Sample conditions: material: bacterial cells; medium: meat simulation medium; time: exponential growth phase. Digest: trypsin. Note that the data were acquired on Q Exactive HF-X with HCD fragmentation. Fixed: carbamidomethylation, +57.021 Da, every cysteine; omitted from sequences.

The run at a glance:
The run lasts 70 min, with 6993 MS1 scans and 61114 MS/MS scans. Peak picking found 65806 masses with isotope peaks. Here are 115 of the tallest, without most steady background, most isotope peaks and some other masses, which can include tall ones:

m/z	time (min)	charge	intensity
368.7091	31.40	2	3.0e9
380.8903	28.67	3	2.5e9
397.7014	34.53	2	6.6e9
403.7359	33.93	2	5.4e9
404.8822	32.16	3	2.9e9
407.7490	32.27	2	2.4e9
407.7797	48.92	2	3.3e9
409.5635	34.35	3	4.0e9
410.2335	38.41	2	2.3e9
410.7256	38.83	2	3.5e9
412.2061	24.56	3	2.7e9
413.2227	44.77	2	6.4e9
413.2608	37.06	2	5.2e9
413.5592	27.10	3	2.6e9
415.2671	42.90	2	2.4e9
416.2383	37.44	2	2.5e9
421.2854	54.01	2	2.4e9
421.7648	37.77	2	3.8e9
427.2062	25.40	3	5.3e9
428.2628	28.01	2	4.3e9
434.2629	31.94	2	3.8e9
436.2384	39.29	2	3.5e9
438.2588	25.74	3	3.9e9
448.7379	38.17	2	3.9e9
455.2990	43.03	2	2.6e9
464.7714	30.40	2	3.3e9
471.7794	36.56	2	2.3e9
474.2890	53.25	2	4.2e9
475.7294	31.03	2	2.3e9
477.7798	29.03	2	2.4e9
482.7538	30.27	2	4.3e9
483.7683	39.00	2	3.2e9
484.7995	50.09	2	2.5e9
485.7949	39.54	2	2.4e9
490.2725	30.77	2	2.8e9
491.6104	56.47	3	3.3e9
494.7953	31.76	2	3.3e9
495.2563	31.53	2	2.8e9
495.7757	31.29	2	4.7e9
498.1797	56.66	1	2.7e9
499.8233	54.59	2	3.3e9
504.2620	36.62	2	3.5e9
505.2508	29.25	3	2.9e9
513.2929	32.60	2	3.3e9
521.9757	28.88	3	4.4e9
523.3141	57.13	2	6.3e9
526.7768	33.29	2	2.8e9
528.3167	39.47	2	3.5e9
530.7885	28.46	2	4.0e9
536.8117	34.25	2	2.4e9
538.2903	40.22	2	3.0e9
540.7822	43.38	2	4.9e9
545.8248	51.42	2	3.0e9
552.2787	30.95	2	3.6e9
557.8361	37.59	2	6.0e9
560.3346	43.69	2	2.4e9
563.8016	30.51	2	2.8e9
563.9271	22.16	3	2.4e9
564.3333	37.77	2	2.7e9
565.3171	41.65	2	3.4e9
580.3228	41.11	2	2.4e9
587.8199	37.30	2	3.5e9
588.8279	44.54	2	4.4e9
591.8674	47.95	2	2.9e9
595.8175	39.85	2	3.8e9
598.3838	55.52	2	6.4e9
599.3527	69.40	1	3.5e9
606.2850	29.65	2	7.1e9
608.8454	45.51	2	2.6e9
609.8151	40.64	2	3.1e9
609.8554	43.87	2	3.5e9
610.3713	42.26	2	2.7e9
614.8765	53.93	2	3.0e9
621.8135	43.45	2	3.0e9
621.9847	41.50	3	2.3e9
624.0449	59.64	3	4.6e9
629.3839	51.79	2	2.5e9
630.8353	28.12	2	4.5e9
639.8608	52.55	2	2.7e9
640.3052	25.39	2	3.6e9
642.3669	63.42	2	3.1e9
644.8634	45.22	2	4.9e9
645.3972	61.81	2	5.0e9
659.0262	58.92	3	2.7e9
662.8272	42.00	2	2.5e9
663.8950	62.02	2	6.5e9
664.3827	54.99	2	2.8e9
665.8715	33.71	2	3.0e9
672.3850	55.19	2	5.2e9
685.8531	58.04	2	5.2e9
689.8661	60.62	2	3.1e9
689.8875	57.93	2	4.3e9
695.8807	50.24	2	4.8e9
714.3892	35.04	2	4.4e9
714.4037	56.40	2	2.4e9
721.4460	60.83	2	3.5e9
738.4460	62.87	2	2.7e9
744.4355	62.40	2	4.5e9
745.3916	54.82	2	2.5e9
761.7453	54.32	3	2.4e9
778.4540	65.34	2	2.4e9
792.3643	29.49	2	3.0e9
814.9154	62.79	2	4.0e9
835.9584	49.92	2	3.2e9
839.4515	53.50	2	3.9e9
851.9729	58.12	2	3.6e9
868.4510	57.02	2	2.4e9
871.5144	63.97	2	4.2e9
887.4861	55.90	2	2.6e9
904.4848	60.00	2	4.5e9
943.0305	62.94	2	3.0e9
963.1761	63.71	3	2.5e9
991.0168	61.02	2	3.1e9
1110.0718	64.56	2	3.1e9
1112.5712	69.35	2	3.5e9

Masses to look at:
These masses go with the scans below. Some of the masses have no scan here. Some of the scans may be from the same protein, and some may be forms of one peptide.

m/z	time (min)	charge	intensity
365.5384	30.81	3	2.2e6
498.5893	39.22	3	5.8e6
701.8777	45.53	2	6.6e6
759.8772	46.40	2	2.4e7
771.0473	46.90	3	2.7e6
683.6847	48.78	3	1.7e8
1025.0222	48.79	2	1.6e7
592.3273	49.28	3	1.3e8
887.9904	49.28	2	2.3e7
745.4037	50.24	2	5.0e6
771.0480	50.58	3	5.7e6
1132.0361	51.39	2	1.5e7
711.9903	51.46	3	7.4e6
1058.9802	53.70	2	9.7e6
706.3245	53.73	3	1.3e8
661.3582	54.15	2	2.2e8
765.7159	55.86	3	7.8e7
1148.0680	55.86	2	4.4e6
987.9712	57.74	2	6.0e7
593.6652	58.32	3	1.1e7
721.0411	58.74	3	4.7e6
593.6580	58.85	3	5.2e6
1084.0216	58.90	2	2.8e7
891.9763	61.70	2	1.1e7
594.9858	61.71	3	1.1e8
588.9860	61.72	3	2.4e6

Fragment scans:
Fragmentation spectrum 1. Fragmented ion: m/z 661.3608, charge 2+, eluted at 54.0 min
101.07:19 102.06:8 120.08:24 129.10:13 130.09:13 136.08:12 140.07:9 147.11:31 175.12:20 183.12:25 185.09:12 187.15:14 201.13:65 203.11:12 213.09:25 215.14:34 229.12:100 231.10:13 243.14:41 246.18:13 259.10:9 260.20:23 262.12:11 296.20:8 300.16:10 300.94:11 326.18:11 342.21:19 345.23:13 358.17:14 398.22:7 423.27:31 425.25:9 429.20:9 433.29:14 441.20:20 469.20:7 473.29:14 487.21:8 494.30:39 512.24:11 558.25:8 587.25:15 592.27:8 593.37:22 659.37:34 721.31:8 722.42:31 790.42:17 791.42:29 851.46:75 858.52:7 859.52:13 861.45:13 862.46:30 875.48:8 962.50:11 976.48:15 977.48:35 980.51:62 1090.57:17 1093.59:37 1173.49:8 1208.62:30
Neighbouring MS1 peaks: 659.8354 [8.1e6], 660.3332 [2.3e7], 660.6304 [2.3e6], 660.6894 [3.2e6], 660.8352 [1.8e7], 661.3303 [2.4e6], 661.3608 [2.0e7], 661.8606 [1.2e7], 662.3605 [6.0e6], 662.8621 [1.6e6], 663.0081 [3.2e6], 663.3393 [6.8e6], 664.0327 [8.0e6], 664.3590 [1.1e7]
Interpreted peaks: y1 = 147.11; y2 = 260.20; y3 = 423.27; y4 = 494.30; y5 = 593.37; y6 = 722.42; y7 = 851.46; y8 = 980.51; y9 = 1093.59; y10 = 1208.62; b2 = 229.12; b3 = 342.21; y1-18 = 129.10; y1-17 = 130.09; y8-18 = 962.50; a2 = 201.13; int LE-28 = 215.14; int LE = 243.14; int EE = 259.10; int EVA = 300.16; int DLE = 358.17; int EEVA = 429.20; int DLEE = 487.21; immonium E = 102.06; immonium Y = 136.08
Assignment: LDLEEEVAYIK [secure, 99%]
From: Methionine--tRNA ligase (metG, A0AAW8R6U2)
Probably co-isolated: ETLDAMWQAVR, 2+, precursor 660.34. Ions: y1 = 175.12; b2 = 231.10; y3 = 345.23; y4 = 473.29; y5 = 659.37; y6 = 790.42; y7 = 861.45; y8 = 976.48

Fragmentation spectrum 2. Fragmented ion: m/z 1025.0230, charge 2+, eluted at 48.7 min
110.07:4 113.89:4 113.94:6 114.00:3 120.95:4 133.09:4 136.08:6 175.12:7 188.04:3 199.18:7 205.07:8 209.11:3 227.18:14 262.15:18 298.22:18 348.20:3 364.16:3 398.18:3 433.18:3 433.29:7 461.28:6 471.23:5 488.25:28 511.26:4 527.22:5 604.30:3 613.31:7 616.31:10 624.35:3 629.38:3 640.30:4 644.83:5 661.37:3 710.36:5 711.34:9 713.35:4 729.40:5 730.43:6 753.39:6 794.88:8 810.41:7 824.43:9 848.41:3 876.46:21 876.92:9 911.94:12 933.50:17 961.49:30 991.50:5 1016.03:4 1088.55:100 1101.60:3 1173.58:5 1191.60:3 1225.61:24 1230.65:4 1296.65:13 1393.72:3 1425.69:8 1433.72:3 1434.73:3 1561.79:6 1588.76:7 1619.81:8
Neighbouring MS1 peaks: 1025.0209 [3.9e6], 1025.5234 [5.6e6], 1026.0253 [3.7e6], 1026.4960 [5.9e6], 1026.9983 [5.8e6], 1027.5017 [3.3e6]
Interpreted peaks: y1 = 175.12; y2 = 262.15; y4 = 488.25; y5 = 616.31; y6 = 729.40; y7 = 876.46; y8 = 991.50; y9 = 1088.55; y10 = 1225.61; y10^2+ = 613.31; y11 = 1296.65; y12 = 1425.69; y12^2+ = 713.35; y13 = 1588.76; y13^2+ = 794.88; y15^2+ = 911.94; b2 = 227.18; b3 = 298.22; b4 = 461.28; b5 = 624.35; b6 = 753.39; b7 = 824.43; b8 = 961.49; b10 = 1173.58; b12 = 1433.72; b13 = 1561.79; y4-17 = 471.23; y10-18^2+ = 604.30; a2 = 199.18; a4 = 433.29; a8 = 933.50; int AH = 209.11; int LAY = 348.20; int YEA = 364.16; int AYY = 398.18; int LAYY = 511.26; int AYYE = 527.22; immonium H = 110.07; immonium Y = 136.08; b12 iso1 = 1434.73
Assignment: LLAYYEAHPDFIQPESR [secure, 99%]
From: Methionine--tRNA ligase (metG, A0AAW8R6U2)

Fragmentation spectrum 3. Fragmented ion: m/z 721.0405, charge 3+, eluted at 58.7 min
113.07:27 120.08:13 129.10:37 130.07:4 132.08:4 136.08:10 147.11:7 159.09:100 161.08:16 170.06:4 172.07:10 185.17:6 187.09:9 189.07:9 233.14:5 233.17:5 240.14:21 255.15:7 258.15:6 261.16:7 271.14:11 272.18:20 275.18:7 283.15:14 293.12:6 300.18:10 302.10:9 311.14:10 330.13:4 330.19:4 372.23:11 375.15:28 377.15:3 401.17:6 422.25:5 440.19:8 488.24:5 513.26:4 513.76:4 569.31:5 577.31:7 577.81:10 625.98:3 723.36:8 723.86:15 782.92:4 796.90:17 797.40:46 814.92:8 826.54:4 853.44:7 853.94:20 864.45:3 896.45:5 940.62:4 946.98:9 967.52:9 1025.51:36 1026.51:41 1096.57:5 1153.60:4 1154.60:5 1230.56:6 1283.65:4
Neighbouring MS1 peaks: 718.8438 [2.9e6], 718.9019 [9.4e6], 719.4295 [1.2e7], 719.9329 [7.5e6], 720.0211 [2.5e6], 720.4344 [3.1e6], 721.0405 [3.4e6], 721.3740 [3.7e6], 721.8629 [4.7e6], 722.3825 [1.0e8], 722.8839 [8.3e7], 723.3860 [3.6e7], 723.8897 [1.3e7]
Interpreted peaks: y14^2+ = 814.92; y15^2+ = 896.45; b2 = 172.07; b3 = 271.14; immonium F = 120.08; immonium Y = 136.08
Assignment: GNVVYPDM(ox)LVEHFGLDALR [uncertain, 50%]; else TGNGGLKRHSAFTSHMFANK [outside chance, 5%]
From: Methionine--tRNA ligase (metG, A0AAW8R6U2), if the peptide is right

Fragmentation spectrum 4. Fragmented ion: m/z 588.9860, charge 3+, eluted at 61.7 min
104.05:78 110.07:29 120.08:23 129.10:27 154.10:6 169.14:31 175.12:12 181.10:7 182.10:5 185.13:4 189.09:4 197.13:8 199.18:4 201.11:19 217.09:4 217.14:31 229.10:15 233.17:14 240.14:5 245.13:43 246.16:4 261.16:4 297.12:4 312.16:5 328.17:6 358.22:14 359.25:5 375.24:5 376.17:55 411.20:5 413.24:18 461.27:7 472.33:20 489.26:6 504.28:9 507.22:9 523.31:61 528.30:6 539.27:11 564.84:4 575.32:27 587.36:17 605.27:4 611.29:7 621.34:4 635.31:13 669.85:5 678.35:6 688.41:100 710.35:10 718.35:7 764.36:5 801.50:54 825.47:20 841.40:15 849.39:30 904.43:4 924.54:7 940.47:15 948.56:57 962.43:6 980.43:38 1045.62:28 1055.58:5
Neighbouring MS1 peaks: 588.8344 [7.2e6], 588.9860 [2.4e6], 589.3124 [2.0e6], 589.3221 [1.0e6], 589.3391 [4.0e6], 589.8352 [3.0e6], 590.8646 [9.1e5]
Interpreted peaks: y1 = 175.12; y3 = 375.24; y4 = 504.28; y5 = 575.32; y6 = 688.41; y7 = 825.47; y7^2+ = 413.24; y8 = 924.54; y9 = 1055.58; y9^2+ = 528.30; y11^2+ = 621.34; b3 = 297.12; b6 = 611.29; b7 = 710.35; b8 = 841.40; b9 = 940.47; b10^2+ = 539.27; y3-17 = 358.22; y12-17^2+ = 669.85; b2-18 = 182.10; immonium M = 104.05; immonium H = 110.07
Assignment: QAD(-h2o)LNSVMVHLAESLR [favoured, 75%]
From: Methionine--tRNA ligase (metG, A0AAW8R6U2), if the peptide is right

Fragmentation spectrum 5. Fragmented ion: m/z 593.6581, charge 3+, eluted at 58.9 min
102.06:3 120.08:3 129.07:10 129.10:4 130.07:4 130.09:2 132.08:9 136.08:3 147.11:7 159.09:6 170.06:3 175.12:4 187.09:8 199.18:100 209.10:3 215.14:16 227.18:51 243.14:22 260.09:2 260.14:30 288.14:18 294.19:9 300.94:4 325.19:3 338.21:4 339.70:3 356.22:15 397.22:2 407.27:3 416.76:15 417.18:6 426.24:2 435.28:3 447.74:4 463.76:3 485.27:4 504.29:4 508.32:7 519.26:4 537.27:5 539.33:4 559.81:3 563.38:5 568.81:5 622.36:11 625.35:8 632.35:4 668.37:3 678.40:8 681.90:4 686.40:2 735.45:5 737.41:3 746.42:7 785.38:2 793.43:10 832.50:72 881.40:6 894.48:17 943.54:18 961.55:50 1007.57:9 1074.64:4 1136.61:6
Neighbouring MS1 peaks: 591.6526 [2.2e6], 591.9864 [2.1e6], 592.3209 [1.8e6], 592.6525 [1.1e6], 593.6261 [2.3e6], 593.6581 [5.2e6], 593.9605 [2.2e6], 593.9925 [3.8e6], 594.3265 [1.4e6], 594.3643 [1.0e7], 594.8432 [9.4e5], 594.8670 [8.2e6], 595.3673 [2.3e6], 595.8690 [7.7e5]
Interpreted peaks: y1 = 175.12; y3 = 435.28; y4 = 563.38; y5 = 678.40; y5^2+ = 339.70; y6 = 793.43; y6^2+ = 397.22; y7 = 894.48; y7^2+ = 447.74; y8 = 1007.57; y8^2+ = 504.29; y9 = 1136.61; y9^2+ = 568.81; y10^2+ = 625.35; y11^2+ = 681.90; y12^2+ = 746.42; b2 = 288.14; b3 = 417.18; y9-18^2+ = 559.81; y12-18^2+ = 737.41; a2 = 260.14; int ELL-18 = 338.21; int ELL = 356.22; int ELLE = 485.27; immonium E = 102.06; immonium F = 120.08; immonium W = 159.09
Assignment: TWELLEITN(deam)DKFIR [secure, 99%]
From: Methionine--tRNA ligase (metG, A0AAW8R6U2)

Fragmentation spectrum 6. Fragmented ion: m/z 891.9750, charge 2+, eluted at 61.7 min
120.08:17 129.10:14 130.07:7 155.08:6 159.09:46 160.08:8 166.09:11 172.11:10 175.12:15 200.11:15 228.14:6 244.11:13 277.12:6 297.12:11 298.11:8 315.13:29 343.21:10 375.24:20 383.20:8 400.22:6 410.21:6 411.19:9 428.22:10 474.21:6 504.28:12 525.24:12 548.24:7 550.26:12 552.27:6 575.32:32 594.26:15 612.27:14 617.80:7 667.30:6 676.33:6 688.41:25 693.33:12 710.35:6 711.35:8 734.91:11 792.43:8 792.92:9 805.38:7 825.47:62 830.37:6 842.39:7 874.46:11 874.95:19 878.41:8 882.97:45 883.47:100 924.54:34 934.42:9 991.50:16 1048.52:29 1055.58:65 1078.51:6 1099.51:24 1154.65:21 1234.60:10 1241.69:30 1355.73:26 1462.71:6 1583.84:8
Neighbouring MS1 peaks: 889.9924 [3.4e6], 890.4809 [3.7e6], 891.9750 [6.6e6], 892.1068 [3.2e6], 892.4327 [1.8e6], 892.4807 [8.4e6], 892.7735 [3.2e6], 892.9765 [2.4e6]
Interpreted peaks: y1 = 175.12; y3 = 375.24; y4 = 504.28; y5 = 575.32; y6 = 688.41; y7 = 825.47; y8 = 924.54; y9 = 1055.58; y10 = 1154.65; y11 = 1241.69; y12 = 1355.73; y13^2+ = 734.91; y14 = 1583.84; y14^2+ = 792.43; b2 = 200.11; b3 = 315.13; b4 = 428.22; b3-18 = 297.12; b3-17 = 298.11; b4-18 = 410.21; b4-17 = 411.19; b5-17 = 525.24; b6-17 = 612.27; b7-18 = 710.35; b7-17 = 711.35; b8-17 = 842.39; b10-17 = 1078.51; a2 = 172.11; a4 = 400.22; parent-18^2+ = 882.97; parent-17^2+ = 883.47; int LN = 228.14; y14^2+ iso1 = 792.92
Assignment: QADLNSVMVHLAESLR [secure, 99%]
From: Methionine--tRNA ligase (metG, A0AAW8R6U2)

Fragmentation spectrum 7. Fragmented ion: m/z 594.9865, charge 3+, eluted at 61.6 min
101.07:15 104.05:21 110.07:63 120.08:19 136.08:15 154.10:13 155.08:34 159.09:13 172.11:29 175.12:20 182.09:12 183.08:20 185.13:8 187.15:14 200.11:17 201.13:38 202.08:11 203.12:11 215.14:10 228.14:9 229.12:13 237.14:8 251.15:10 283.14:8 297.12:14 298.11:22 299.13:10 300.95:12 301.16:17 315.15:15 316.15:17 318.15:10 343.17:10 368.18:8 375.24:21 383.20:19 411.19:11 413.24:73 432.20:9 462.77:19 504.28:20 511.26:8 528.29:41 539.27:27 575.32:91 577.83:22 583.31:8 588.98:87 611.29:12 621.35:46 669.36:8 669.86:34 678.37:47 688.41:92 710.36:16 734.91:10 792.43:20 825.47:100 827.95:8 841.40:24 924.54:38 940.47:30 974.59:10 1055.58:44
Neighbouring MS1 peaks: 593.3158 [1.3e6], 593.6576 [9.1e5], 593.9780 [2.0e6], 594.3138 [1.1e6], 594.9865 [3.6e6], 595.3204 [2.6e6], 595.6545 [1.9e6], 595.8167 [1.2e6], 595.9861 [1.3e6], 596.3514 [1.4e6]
The same neutral mass as scan 6, in a different charge state and at about the same time. Shared peaks include that scan's y4, y5, y6, y7, y8, y9, y13^2+ and y14^2+.
Interpreted peaks: y1 = 175.12; y3 = 375.24; y4 = 504.28; y5 = 575.32; y6 = 688.41; y7 = 825.47; y7^2+ = 413.24; y8 = 924.54; y8^2+ = 462.77; y9 = 1055.58; y9^2+ = 528.29; y10^2+ = 577.83; y11^2+ = 621.35; y12^2+ = 678.37; y13^2+ = 734.91; y14^2+ = 792.43; y15^2+ = 827.95; b2 = 200.11; y12-18^2+ = 669.36; y12-17^2+ = 669.86; b2-18 = 182.09; b2-17 = 183.08; b3-18 = 297.12; b3-17 = 298.11; b4-17 = 411.19; b6-18 = 611.29; b7-18 = 710.36; b8-18 = 841.40; b9-18 = 940.47; b10-18^2+ = 539.27; a1 = 101.07; a2 = 172.11; parent-18^3+ = 588.98; int LA = 185.13; int SL = 201.13; int NS = 202.08; int LN = 228.14; int DL = 229.12; int VH = 237.14; int HL = 251.15; int NSV-18 = 283.14; int NSV = 301.16; int SVM = 318.15; int DLN = 343.17; int MVH = 368.18; int NSVM = 432.20; immonium M = 104.05; immonium H = 110.07
Assignment: QADLNSVMVHLAESLR [secure, 99%]
From: Methionine--tRNA ligase (metG, A0AAW8R6U2)

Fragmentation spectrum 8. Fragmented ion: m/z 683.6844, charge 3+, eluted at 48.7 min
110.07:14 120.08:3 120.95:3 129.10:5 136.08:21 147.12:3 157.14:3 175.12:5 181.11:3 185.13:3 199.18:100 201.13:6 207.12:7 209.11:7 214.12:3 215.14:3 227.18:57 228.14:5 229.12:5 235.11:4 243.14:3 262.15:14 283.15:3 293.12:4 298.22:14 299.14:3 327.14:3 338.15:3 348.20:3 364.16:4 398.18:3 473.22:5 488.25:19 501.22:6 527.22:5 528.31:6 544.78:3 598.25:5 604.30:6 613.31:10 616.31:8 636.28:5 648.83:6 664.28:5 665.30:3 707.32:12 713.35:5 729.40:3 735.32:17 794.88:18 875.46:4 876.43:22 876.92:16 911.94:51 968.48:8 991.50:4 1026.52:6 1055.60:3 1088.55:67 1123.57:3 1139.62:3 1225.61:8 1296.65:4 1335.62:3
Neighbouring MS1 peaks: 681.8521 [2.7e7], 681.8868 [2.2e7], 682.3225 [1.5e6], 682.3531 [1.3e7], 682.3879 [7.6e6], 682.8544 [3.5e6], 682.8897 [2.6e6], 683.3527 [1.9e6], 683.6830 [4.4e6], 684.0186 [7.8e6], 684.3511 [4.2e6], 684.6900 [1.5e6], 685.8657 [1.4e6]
The same neutral mass as scan 2, in a different charge state and at about the same time. The peaks in common include scan 2's y8, y9, y10, y10^2+, y11, y12^2+, y13^2+ and y15^2+.
Interpreted peaks: y1 = 175.12; y2 = 262.15; y4 = 488.25; y5 = 616.31; y6 = 729.40; y8 = 991.50; y9 = 1088.55; y9^2+ = 544.78; y10 = 1225.61; y10^2+ = 613.31; y11 = 1296.65; y11^2+ = 648.83; y12^2+ = 713.35; y13^2+ = 794.88; y15^2+ = 911.94; y16^2+ = 968.48; b2 = 227.18; b3 = 298.22; y10-18^2+ = 604.30; a2 = 199.18; int LA-28 = 157.14; int AH-28 = 181.11; int LA = 185.13; int AY-28 = 207.12; int AH = 209.11; int AY = 235.11; int YE = 293.12; int YY-28 = 299.14; int YY = 327.14; int EAH = 338.15; int LAY = 348.20; int YEA = 364.16; int AYY = 398.18; int YEAH = 501.22; int AYYE = 527.22; immonium H = 110.07; immonium F = 120.08; immonium Y = 136.08
Assignment: LLAYYEAHPDFIQPESR [secure, 99%]
From: Methionine--tRNA ligase (metG, A0AAW8R6U2)

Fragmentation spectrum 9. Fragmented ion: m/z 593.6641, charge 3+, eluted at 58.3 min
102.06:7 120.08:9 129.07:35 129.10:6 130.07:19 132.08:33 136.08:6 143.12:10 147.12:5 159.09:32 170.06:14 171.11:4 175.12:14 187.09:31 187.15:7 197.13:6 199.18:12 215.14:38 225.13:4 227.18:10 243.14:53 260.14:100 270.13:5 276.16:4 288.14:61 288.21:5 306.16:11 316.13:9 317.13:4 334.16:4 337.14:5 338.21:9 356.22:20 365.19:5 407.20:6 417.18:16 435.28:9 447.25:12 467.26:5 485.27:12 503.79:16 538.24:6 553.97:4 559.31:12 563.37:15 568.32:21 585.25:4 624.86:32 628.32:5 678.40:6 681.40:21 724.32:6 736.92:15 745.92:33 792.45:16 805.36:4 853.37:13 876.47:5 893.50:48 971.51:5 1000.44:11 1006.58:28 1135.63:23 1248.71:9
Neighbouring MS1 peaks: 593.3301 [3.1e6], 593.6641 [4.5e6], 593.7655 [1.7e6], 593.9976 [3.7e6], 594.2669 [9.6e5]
Interpreted peaks: y1 = 175.12; y2 = 288.21; y3 = 435.28; y4 = 563.37; y5 = 678.40; y6 = 792.45; y7 = 893.50; y7^2+ = 447.25; y8 = 1006.58; y8^2+ = 503.79; y9 = 1135.63; y9^2+ = 568.32; y10 = 1248.71; y10^2+ = 624.86; y11^2+ = 681.40; y12^2+ = 745.92; b2 = 288.14; b3 = 417.18; y7-17 = 876.47; y9-18^2+ = 559.31; y12-18^2+ = 736.92; b2-18 = 270.13; a2 = 260.14; int IT-28 = 187.15; int IT-18 = 197.13; int LL-28 = 199.18; int IT = 215.14; int EL-18 = 225.13; int LL = 227.18; int EL = 243.14; int WE = 316.13; int ELL-18 = 338.21; int ELL = 356.22; int ELLE = 485.27; immonium E = 102.06; immonium F = 120.08; immonium W = 159.09
Assignment: TWELLEITNDKFIR selected as M+1 [secure, 99%]
From: Methionine--tRNA ligase (metG, A0AAW8R6U2)

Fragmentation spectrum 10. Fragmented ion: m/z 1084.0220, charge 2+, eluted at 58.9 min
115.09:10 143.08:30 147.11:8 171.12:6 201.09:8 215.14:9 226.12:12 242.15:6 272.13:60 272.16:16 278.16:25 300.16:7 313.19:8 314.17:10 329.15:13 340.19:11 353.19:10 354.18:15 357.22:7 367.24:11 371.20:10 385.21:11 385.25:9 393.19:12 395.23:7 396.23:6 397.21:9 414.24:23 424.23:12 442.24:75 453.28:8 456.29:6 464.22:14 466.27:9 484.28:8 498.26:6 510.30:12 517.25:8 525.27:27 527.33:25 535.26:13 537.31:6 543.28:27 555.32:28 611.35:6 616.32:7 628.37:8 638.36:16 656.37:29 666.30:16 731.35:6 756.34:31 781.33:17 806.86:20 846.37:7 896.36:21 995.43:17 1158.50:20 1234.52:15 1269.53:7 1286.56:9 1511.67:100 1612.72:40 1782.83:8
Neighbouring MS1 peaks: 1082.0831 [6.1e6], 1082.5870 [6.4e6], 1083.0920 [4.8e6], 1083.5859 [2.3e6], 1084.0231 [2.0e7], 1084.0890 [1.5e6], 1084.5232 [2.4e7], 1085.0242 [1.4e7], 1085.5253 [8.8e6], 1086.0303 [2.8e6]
Interpreted peaks: y1 = 147.11; y2 = 278.16; y3 = 393.19; y4 = 464.22; y5 = 535.26; y6 = 666.30; y7 = 781.33; y8 = 896.36; y9 = 995.43; y10 = 1158.50; y11 = 1286.56; y13 = 1511.67; y13^2+ = 756.34; y14 = 1612.72; y14^2+ = 806.86; y16 = 1782.83; b2 = 143.08; b3 = 272.13; b4 = 385.21; b5 = 442.24; b6 = 555.32; b7 = 656.37; y5-18 = 517.25; y11-17 = 1269.53; b5-18 = 424.23; b6-18 = 537.31; b7-18 = 638.36; a2 = 115.09; a4 = 357.22; a5 = 414.24; a6 = 527.33; a7 = 628.37; int LG = 171.12; int AE = 201.09; int IT = 215.14; int PQ = 226.12; int GIT = 272.16; int ELG = 300.16; int AEL = 314.17; int PQQ = 354.18; int AELG = 371.20; int LGIT = 385.25; int PQQYV = 616.32; int PQQYVD = 731.35
Assignment: AAELGITPQQYVDDMAADMK [secure, 99%]
From: Methionine--tRNA ligase (metG, A0AAW8R6U2)

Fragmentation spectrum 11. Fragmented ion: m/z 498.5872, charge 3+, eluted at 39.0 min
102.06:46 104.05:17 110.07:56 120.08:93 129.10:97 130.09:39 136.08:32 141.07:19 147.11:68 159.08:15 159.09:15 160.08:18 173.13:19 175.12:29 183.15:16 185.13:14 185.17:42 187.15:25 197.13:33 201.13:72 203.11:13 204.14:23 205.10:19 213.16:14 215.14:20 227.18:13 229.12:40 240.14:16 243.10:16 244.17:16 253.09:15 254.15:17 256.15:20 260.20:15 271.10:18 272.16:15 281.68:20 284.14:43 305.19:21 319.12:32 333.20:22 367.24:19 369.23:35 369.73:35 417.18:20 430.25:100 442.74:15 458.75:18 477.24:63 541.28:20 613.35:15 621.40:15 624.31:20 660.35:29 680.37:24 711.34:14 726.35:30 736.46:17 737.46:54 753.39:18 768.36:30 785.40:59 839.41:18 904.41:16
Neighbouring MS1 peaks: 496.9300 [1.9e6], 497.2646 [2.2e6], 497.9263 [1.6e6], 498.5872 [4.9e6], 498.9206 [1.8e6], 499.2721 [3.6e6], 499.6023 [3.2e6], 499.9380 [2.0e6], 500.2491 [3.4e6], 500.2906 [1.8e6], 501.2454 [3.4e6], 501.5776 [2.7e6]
Interpreted peaks: y1 = 147.11; y2 = 333.20; y3 = 430.25; y5 = 660.35; y7 = 904.41; y1-18 = 129.10; y1-17 = 130.09; y4-18 = 541.28; immonium E = 102.06; immonium Y = 136.08; immonium W = 159.09
Assignment: ANKYIDETEPWK [secure, 99%]
From: Methionine--tRNA ligase (metG, A0AAW8R6U2)

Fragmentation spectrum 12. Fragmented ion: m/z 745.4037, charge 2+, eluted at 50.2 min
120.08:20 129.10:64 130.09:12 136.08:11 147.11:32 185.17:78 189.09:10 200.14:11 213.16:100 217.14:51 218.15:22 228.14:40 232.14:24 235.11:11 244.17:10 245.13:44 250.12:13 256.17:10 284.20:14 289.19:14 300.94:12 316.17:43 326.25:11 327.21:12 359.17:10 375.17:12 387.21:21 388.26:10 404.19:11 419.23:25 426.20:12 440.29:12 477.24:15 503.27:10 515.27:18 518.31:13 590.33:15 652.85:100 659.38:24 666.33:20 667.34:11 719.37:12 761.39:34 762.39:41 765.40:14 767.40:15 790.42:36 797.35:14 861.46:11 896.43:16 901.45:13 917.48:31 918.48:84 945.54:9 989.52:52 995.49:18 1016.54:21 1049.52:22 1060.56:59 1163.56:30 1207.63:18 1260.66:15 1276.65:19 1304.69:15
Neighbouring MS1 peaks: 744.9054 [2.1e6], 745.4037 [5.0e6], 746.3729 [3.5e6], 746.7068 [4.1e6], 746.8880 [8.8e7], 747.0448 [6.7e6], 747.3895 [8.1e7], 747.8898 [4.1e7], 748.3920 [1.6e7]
Interpreted peaks: y1 = 147.11; y4 = 477.24; y5 = 590.33; y6 = 719.37; y8 = 945.54; y10 = 1260.66; y1-18 = 129.10; y1-17 = 130.09
Assignment: KTWELLEITNDK [favoured, 80%]; else IVINMGVGDATSNAK [outside chance, 5%]
From: Methionine--tRNA ligase (metG, A0AAW8R6U2), if the peptide is right

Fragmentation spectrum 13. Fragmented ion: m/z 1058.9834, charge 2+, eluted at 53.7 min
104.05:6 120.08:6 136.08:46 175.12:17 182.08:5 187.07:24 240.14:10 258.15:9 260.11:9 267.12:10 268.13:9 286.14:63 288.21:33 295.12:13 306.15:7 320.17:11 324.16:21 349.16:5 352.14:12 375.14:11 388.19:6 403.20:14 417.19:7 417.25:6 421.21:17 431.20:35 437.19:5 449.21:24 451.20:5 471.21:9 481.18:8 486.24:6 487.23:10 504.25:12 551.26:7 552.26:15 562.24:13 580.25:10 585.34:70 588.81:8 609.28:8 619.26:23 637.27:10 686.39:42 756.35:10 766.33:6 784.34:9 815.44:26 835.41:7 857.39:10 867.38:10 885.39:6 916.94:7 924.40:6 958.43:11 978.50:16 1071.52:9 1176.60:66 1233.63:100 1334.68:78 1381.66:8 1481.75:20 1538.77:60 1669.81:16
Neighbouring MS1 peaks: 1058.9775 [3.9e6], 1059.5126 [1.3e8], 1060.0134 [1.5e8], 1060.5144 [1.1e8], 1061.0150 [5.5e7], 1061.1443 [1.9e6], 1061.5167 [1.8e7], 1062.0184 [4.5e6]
Interpreted peaks: y8 = 857.39; y9 = 958.43; y10 = 1071.52; y12 = 1381.66; b2 = 260.11; b3 = 375.14; y2-17 = 258.15; y9-17^2+ = 471.21; y11-17^2+ = 609.28; immonium M = 104.05; immonium F = 120.08; immonium Y = 136.08
Assignment: MQDFDVFYLTGSDEHGQK [probable, 90%]
From: Methionine--tRNA ligase (metG, A0AAW8R6U2)
Probably co-isolated: EGVYMGFTGPTYETPAEIR, 2+, precursor 1059.51. Ions: y1 = 175.12; b2 = 187.07; b3 = 286.14; y2 = 288.21; y3 = 417.25; b4 = 449.21; b5 = 580.25; y5 = 585.34; y6 = 686.39; b7 = 784.34; y7 = 815.44; b8 = 885.39; y8 = 978.50; y10 = 1176.60; y11 = 1233.63; y12 = 1334.68; y13 = 1481.75; y14 = 1538.77; y15 = 1669.81

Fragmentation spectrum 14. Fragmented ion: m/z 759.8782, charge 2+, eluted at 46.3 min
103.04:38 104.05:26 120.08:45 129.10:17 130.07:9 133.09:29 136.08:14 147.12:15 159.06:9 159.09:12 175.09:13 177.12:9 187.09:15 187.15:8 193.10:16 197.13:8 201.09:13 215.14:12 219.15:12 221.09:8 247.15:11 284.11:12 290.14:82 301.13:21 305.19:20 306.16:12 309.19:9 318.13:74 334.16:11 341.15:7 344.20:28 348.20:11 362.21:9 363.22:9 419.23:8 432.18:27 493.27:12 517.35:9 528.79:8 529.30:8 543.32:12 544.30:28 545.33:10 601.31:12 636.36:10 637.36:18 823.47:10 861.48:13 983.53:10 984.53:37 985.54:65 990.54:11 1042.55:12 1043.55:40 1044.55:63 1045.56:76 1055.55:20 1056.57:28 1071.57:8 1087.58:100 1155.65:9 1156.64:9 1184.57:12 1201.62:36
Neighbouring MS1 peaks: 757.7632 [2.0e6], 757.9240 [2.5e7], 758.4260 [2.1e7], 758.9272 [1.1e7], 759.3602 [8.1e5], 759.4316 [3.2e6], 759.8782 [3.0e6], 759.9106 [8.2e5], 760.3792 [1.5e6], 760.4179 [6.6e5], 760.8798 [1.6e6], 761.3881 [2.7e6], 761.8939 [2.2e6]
Interpreted peaks: y1 = 147.12; y3 = 305.19; y5 = 517.35; y8 = 861.48; y10 = 1087.58; y11 = 1201.62; y11^2+ = 601.31; b2 = 318.13; b3 = 432.18; y1-18 = 129.10; a2 = 290.14; int NPE = 341.15; immonium M = 104.05; immonium W = 159.09
Assignment: MWNPENTELVSAK [probable, 85%]
From: Methionine--tRNA ligase (metG, A0AAW8R6U2)

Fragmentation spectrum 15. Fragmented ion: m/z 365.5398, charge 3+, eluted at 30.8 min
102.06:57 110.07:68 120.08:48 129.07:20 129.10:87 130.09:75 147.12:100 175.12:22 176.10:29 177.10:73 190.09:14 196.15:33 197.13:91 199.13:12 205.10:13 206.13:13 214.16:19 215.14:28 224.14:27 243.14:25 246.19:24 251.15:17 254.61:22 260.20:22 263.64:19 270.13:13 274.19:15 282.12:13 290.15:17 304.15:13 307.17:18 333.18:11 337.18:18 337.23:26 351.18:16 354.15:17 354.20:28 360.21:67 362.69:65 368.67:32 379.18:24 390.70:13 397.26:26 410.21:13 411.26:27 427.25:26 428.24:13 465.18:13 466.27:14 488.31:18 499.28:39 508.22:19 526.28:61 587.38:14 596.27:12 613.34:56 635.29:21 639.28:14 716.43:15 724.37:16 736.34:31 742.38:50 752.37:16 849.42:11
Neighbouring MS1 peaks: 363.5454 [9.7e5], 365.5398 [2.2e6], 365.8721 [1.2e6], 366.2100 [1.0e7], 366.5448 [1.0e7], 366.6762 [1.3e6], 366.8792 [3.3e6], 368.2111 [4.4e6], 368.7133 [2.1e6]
Interpreted peaks: y1 = 147.12; y2 = 246.19; y4 = 488.31; y5 = 587.38; y6 = 716.43; y7^2+ = 427.25; y9^2+ = 499.28; y9^3+ = 333.18; b4 = 379.18; b4^2+ = 190.09; b5 = 508.22; b5^2+ = 254.61; b6^2+ = 304.15; b7 = 736.34; b7^2+ = 368.67; b8 = 849.42; y1-18 = 129.10; y1-17 = 130.09; a4 = 351.18; int SGH = 282.12; immonium E = 102.06; immonium H = 110.07
Assignment: PSGHEVELVK [secure, 99%]
From: Methionine--tRNA ligase (metG, A0AAW8R6U2)

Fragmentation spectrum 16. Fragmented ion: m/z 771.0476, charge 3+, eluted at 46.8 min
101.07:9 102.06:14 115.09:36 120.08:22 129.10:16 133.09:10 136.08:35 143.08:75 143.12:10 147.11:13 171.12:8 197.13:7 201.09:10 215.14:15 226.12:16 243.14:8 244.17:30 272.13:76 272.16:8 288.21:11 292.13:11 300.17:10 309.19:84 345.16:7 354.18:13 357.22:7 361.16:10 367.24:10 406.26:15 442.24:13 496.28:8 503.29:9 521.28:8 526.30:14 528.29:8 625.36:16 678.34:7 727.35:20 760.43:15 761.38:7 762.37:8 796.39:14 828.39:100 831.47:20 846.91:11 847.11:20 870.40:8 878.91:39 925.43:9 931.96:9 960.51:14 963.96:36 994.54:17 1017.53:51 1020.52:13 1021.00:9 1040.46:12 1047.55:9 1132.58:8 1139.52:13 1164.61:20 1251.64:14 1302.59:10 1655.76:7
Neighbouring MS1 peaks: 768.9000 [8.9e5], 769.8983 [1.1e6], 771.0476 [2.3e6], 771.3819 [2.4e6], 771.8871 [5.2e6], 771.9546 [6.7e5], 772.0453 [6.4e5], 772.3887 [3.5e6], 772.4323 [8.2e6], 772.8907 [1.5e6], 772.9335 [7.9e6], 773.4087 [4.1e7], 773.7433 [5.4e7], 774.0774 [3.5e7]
Relative to scan 10, the neutral mass is about 144.09 Da heavier. The peaks in common include scan 10's b2, b3, b5 and y1. Moved by the same mass, divided by the ion's charge: scan 10's y7 to 925.43 (y8 here), y9 to 1139.52 (y10 here), y10 to 1302.59 (y11 here), y13 to 1655.76 (y14 here), y13^2+ to 828.39 (y14^2+ here).
Interpreted peaks: y1 = 147.11; y3 = 406.26; y4 = 521.28; y8 = 925.43; y10 = 1139.52; y11 = 1302.59; y14 = 1655.76; y14^2+ = 828.39; y15^2+ = 878.91; y17^2+ = 963.96; b2 = 143.08; b3 = 272.13; b5 = 442.24; y1-18 = 129.10; y14-64^2+ = 796.39; y15-64^2+ = 846.91; y15-17^2+ = 870.40; y17-64^2+ = 931.96; a2 = 115.09; int LG-28 = 143.12; int LG = 171.12; int IT-18 = 197.13; int AE = 201.09; int IT = 215.14; int PQ = 226.12; int EL = 243.14; int GIT = 272.16; int PQQ = 354.18; immonium Q = 101.07; immonium E = 102.06; immonium Y = 136.08
Assignment: AAELGITPQQYVDDM(ox)AADMKK [secure, 99%]
From: Methionine--tRNA ligase (metG, A0AAW8R6U2)
Probably co-isolated: AGYSFGEASAVDQLK, 2+, precursor 771.89. Ions: b3 = 292.13; y4 = 503.29; y7 = 760.43; y8 = 831.47; y9 = 960.51; y10 = 1017.53; y11 = 1164.61; y12 = 1251.64

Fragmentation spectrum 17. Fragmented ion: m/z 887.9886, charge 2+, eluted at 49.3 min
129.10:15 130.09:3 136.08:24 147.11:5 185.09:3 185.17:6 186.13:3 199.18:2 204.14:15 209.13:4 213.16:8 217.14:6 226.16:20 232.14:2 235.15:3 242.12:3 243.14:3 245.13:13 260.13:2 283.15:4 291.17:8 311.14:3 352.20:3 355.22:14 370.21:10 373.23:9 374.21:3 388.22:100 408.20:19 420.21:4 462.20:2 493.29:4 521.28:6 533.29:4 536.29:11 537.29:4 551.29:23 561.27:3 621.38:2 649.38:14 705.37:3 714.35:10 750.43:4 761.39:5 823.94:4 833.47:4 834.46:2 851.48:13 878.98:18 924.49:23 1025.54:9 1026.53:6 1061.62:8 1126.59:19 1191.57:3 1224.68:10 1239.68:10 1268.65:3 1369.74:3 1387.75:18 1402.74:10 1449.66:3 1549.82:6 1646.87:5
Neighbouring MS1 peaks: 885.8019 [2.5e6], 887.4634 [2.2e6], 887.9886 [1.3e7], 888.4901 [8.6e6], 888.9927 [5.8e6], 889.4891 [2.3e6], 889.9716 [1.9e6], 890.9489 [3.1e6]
Interpreted peaks: y1 = 147.11; y2 = 204.14; y3 = 291.17; y4 = 388.22; y5 = 551.29; y6 = 714.35; y8 = 924.49; y9 = 1025.54; y10 = 1126.59; y11 = 1239.68; y12 = 1402.74; y13 = 1549.82; y14 = 1646.87; y14^2+ = 823.94; b2 = 226.16; b3 = 373.23; b4 = 536.29; b5 = 649.38; b6 = 750.43; b7 = 851.48; b9 = 1061.62; b10 = 1224.68; b11 = 1387.75; y1-18 = 129.10; y1-17 = 130.09; y2-18 = 186.13; y4-18 = 370.21; b2-17 = 209.13; b3-18 = 355.22; b7-18 = 833.47; b7-17 = 834.46; b11-18 = 1369.74; a5 = 621.38; parent-18^2+ = 878.98; int PS = 185.09; int PF-28 = 217.14; int PSG = 242.12; int PF = 245.13; int FY-28 = 283.15; int FY = 311.14; int PIY = 374.21; int PFY = 408.20; int PFYI = 521.28; immonium Y = 136.08
Assignment: KPFYITTPIYYPSGK [secure, 99%]
From: Methionine--tRNA ligase (metG, A0AAW8R6U2)

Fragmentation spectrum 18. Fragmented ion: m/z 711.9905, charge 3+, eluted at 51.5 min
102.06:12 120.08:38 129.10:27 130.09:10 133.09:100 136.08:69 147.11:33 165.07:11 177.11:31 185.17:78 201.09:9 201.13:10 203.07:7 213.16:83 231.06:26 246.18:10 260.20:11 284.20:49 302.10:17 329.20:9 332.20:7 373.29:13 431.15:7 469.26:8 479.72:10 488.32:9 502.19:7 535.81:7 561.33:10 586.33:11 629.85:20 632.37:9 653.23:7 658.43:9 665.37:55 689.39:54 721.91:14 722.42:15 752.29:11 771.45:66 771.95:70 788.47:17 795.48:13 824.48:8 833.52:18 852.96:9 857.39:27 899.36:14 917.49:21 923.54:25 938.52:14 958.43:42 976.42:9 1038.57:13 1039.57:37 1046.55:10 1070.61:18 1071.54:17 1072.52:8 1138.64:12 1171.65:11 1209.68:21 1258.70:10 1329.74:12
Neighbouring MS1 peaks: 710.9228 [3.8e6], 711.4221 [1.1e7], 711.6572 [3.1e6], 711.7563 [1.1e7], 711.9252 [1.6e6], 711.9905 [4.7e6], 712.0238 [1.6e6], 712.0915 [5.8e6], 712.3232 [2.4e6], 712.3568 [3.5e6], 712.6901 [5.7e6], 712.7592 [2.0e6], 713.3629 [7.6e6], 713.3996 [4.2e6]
Interpreted peaks: y1 = 147.11; y3 = 332.20; y4 = 469.26; y8 = 857.39; y9 = 958.43; y9^2+ = 479.72; b5 = 653.23; y1-18 = 129.10; y1-17 = 130.09; immonium E = 102.06; immonium F = 120.08; immonium Y = 136.08
Assignment: M(ox)QDFDVFYLTGSDEHGQK selected as M+1 [probable, 90%]
From: Methionine--tRNA ligase (metG, A0AAW8R6U2)

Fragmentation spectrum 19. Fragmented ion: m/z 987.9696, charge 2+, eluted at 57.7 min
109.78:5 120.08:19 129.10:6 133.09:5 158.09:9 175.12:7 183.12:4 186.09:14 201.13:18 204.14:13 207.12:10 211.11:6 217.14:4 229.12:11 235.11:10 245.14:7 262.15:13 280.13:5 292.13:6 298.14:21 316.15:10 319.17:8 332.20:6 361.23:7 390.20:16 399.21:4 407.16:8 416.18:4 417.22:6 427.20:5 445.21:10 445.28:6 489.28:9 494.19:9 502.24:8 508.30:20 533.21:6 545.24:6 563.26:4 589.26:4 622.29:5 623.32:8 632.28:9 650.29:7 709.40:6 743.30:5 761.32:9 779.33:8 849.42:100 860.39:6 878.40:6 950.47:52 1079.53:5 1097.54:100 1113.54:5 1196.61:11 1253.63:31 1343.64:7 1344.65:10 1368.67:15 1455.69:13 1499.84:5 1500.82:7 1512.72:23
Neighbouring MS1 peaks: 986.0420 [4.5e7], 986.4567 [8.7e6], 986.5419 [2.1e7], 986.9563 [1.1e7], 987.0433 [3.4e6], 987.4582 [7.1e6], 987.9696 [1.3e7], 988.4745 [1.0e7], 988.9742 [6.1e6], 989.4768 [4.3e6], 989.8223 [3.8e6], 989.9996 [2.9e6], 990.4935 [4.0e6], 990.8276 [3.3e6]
Interpreted peaks: y1 = 175.12; y2 = 262.15; y3 = 361.23; y4 = 508.30; y5 = 623.32; y7 = 849.42; y8 = 950.47; y9 = 1097.54; y10 = 1196.61; y11 = 1253.63; y12 = 1368.67; y13 = 1455.69; y14 = 1512.72; b2 = 229.12; b3 = 316.15; b8 = 779.33; b9 = 878.40; y1-17 = 158.09; y9-18 = 1079.53; b2-18 = 211.11; b3-18 = 298.14; b4-18 = 445.21; b5-18 = 502.24; b8-18 = 761.32; b9-18 = 860.39; a2 = 201.13; int SF-28 = 207.12; int SF = 235.11; int SFG = 292.13; int FGSD = 407.16; immonium F = 120.08
Assignment: EVSFGSDGVFTPEDFVSR [secure, 99%]
From: Methionine--tRNA ligase (metG, A0AAW8R6U2)

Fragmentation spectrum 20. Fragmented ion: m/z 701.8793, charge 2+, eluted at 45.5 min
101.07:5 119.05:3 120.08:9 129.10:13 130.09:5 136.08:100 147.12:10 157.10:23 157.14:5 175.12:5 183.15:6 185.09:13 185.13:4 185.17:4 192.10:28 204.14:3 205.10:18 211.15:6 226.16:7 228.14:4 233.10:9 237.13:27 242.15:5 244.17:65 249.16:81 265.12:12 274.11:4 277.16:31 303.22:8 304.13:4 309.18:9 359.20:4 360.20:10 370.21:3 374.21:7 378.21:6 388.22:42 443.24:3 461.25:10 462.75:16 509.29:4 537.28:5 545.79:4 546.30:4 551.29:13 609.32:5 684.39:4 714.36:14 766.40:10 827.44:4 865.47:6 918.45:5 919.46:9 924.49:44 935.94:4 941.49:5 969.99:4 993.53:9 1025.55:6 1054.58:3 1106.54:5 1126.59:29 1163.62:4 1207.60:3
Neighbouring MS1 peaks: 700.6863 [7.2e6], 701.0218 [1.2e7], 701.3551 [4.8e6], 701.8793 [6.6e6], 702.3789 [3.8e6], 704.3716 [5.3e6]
Relative to scan 17, this peptide measures about 372.22 Da lighter. Shared peaks include scan 17's y1, y2, y4, y5, y6, y8, y9 and y10. Moved by the same mass: scan 17's b5 to 277.16 (b2 here), b6 to 378.21 (b3 here).
Interpreted peaks: y1 = 147.12; y2 = 204.14; y4 = 388.22; y5 = 551.29; y6 = 714.36; y7 = 827.44; y8 = 924.49; y8^2+ = 462.75; y9 = 1025.55; y10 = 1126.59; b2 = 277.16; b3 = 378.21; y1-18 = 129.10; y1-17 = 130.09; y4-18 = 370.21; b3-18 = 360.20; b4-18 = 461.25; a2 = 249.16; int PS-28 = 157.10; int PI-28 = 183.15; int PS = 185.09; int PI = 211.15; int PIY = 374.21; int PIYY = 537.28; immonium Y = 136.08
Assignment: YITTPIYYPSGK [secure, 99%]
From: Methionine--tRNA ligase (metG, A0AAW8R6U2)

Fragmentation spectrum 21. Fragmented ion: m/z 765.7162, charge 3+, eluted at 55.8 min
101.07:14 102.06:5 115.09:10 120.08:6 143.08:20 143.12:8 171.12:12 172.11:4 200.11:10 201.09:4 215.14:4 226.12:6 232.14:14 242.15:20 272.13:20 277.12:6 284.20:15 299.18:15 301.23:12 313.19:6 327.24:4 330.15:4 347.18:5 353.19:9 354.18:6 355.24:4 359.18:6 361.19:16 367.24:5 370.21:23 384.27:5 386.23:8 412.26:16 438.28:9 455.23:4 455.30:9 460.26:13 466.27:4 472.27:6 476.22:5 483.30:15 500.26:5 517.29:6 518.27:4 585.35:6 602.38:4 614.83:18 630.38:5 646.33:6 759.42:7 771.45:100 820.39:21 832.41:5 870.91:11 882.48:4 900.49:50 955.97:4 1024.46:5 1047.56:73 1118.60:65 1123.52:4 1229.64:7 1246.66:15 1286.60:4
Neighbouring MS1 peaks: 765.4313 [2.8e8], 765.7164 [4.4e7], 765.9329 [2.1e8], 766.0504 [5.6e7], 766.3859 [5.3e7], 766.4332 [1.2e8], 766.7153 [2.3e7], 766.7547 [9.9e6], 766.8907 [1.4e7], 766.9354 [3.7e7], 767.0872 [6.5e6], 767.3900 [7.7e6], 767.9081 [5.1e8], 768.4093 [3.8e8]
Compared with scan 16, this peptide measures about 15.99 Da lighter. Shared peaks include that scan's b2 and b3. Moved by the same mass, divided by the ion's charge: that scan's y10 to 1123.52, y11 to 1286.60, y14^2+ to 820.39, y15^2+ to 870.91, y17^2+ to 955.97.
Interpreted peaks: y9 = 1024.46; y10 = 1123.52; y11 = 1286.60; y14^2+ = 820.39; y15^2+ = 870.91; y17^2+ = 955.97; b2 = 143.08; b3 = 272.13; y6-17 = 646.33; a2 = 115.09; immonium Q = 101.07; immonium E = 102.06
Assignment: AAELGITPQQYVDDMAADMKK [probable, 90%]
From: Methionine--tRNA ligase (metG, A0AAW8R6U2)
Probably co-isolated: LGIQAFEPTLVEGR, 2+, precursor 765.43. Ions: b2 = 171.12; y2 = 232.14; b3 = 284.20; y3 = 361.19; b4 = 412.26; y4 = 460.26; b5 = 483.30; b7 = 759.42; y7 = 771.45; y8 = 900.49; y9 = 1047.56; y10 = 1118.60; y11 = 1246.66

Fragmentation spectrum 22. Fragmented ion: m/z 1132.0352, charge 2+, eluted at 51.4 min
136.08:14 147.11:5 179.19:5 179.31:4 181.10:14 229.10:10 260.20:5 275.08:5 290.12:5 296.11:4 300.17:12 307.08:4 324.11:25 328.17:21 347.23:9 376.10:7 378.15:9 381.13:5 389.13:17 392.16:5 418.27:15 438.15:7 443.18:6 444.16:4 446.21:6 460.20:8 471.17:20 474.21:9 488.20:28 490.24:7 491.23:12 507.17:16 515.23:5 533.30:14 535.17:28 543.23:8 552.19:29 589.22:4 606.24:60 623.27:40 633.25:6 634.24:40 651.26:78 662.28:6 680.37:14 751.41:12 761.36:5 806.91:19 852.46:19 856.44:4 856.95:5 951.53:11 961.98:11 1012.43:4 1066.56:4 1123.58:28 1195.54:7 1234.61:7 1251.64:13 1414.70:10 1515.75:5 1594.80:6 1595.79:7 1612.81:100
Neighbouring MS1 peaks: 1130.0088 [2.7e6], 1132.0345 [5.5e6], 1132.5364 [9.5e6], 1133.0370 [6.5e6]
Interpreted peaks: y1 = 147.11; y2 = 260.20; y3 = 347.23; y4 = 418.27; y5 = 533.30; y6 = 680.37; y7 = 751.41; y8 = 852.46; y9 = 951.53; y10 = 1066.56; y11 = 1123.58; y12 = 1251.64; y13 = 1414.70; y14 = 1515.75; y15 = 1612.81; y15^2+ = 806.91; y16^2+ = 856.44; b2 = 324.11; b3 = 381.13; b4 = 438.15; b5 = 552.19; b6 = 651.26; b9 = 1012.43; y12-17 = 1234.61; y15-18 = 1594.80; y15-17 = 1595.79; y19-17^2+ = 961.98; b5-17 = 535.17; b6-18 = 633.25; b6-17 = 634.24; a2 = 296.11; a6 = 623.27; int GGN = 229.10; int CGG = 275.08; int GGNV = 328.17; int CGGN = 389.13; int PTYQ = 490.24; int PTYQGD = 662.28; immonium Y = 136.08; y16^2+ iso1 = 856.95
Assignment: YCGGNVPTYQGDVTAFDASLK [secure, 99%]
From: Methionine--tRNA ligase (metG, A0AAW8R6U2)

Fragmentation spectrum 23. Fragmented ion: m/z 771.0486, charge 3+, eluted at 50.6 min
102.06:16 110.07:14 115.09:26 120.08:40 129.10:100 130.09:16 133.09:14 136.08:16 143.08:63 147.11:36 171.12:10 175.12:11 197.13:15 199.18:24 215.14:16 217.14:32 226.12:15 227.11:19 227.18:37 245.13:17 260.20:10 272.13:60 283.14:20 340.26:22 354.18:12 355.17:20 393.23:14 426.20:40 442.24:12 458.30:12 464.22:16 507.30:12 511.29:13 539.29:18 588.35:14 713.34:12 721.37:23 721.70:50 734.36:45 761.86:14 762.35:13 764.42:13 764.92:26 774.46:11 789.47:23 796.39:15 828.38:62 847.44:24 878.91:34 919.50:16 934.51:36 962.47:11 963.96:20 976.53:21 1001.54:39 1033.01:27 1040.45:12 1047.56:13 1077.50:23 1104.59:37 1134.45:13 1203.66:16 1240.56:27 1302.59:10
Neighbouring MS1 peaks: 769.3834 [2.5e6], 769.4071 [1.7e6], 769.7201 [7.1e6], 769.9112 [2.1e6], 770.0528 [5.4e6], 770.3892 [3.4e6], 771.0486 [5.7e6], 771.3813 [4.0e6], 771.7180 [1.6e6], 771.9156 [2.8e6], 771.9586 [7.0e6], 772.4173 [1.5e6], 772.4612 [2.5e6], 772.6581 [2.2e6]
Same precursor as scan 16, but 4 min later. Shared peaks include that scan's b2, b3, b5, y1, y11, y14^2+, y15^2+ and y17^2+.
Interpreted peaks: y1 = 147.11; y9 = 1040.45; y11 = 1302.59; y14^2+ = 828.38; y15^2+ = 878.91; y17^2+ = 963.96; b2 = 143.08; b3 = 272.13; b5 = 442.24; y1-18 = 129.10; y1-17 = 130.09; y14-64^2+ = 796.39; a2 = 115.09; int PQQ = 354.18; immonium E = 102.06; immonium Y = 136.08
Assignment: AAELGITPQQYVDDM(ox)AADMKK [favoured, 75%]; else AAELGITPQQYVDDMAADM(ox)KK [outside chance, 10%]
From: Methionine--tRNA ligase (metG, A0AAW8R6U2)
Probably co-isolated: IIIVGAGPGVGYEVAK, 2+, precursor 771.96. Ions: b2 = 227.18; b3 = 340.26; y9 = 919.50; y10 = 976.53; y11 = 1047.56; y12 = 1104.59; y13 = 1203.66

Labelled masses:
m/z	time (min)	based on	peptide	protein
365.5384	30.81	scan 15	PSGHEVELVK	metG
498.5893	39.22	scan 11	ANKYIDETEPWK	metG
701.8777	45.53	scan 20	YITTPIYYPSGK	metG
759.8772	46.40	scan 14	MWNPENTELVSAK	metG
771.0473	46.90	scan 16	AAELGITPQQYVDDM(ox)AADMKK	metG
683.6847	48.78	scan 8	LLAYYEAHPDFIQPESR	metG
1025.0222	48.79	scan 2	LLAYYEAHPDFIQPESR	metG
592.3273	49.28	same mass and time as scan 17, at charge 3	KPFYITTPIYYPSGK	metG
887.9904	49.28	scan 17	KPFYITTPIYYPSGK	metG
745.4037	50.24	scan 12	KTWELLEITNDK (uncertain)	metG, if the peptide is right
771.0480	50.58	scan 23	AAELGITPQQYVDDM(ox)AADMKK (site uncertain)	metG
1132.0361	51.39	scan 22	YCGGNVPTYQGDVTAFDASLK	metG
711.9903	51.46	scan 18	M(ox)QDFDVFYLTGSDEHGQK selected as M+1	metG
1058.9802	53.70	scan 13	MQDFDVFYLTGSDEHGQK	metG
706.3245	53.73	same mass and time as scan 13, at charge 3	MQDFDVFYLTGSDEHGQK	metG
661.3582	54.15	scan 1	LDLEEEVAYIK	metG
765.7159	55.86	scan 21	AAELGITPQQYVDDMAADMKK	metG
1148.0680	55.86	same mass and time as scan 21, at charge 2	AAELGITPQQYVDDMAADMKK	metG
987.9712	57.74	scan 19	EVSFGSDGVFTPEDFVSR	metG
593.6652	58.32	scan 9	TWELLEITNDKFIR selected as M+1	metG
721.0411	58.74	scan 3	GNVVYPDM(ox)LVEHFGLDALR (uncertain)	metG, if the peptide is right
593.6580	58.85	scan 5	TWELLEITN(deam)DKFIR	metG
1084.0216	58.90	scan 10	AAELGITPQQYVDDMAADMK	metG
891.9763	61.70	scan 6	QADLNSVMVHLAESLR	metG
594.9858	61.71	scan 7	QADLNSVMVHLAESLR	metG
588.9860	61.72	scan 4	QAD(-h2o)LNSVMVHLAESLR (uncertain)	metG, if the peptide is right

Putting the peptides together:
- Scans 1, 2, 5, 6, 7, 8, 9, 10, 11, 13, 14, 15, 16, 17, 18, 19, 20, 21, 22 and 23: 14 peptides of Methionine--tRNA ligase (metG, A0AAW8R6U2). These scans cover residues 5-19, 40-57, 62-96, 158-167, 182-198, 339-356, 379-399, 432-443, 451-466, 522-532 and 552-564 of its 674 residues. Scans 3, 4 and 12 may belong here too.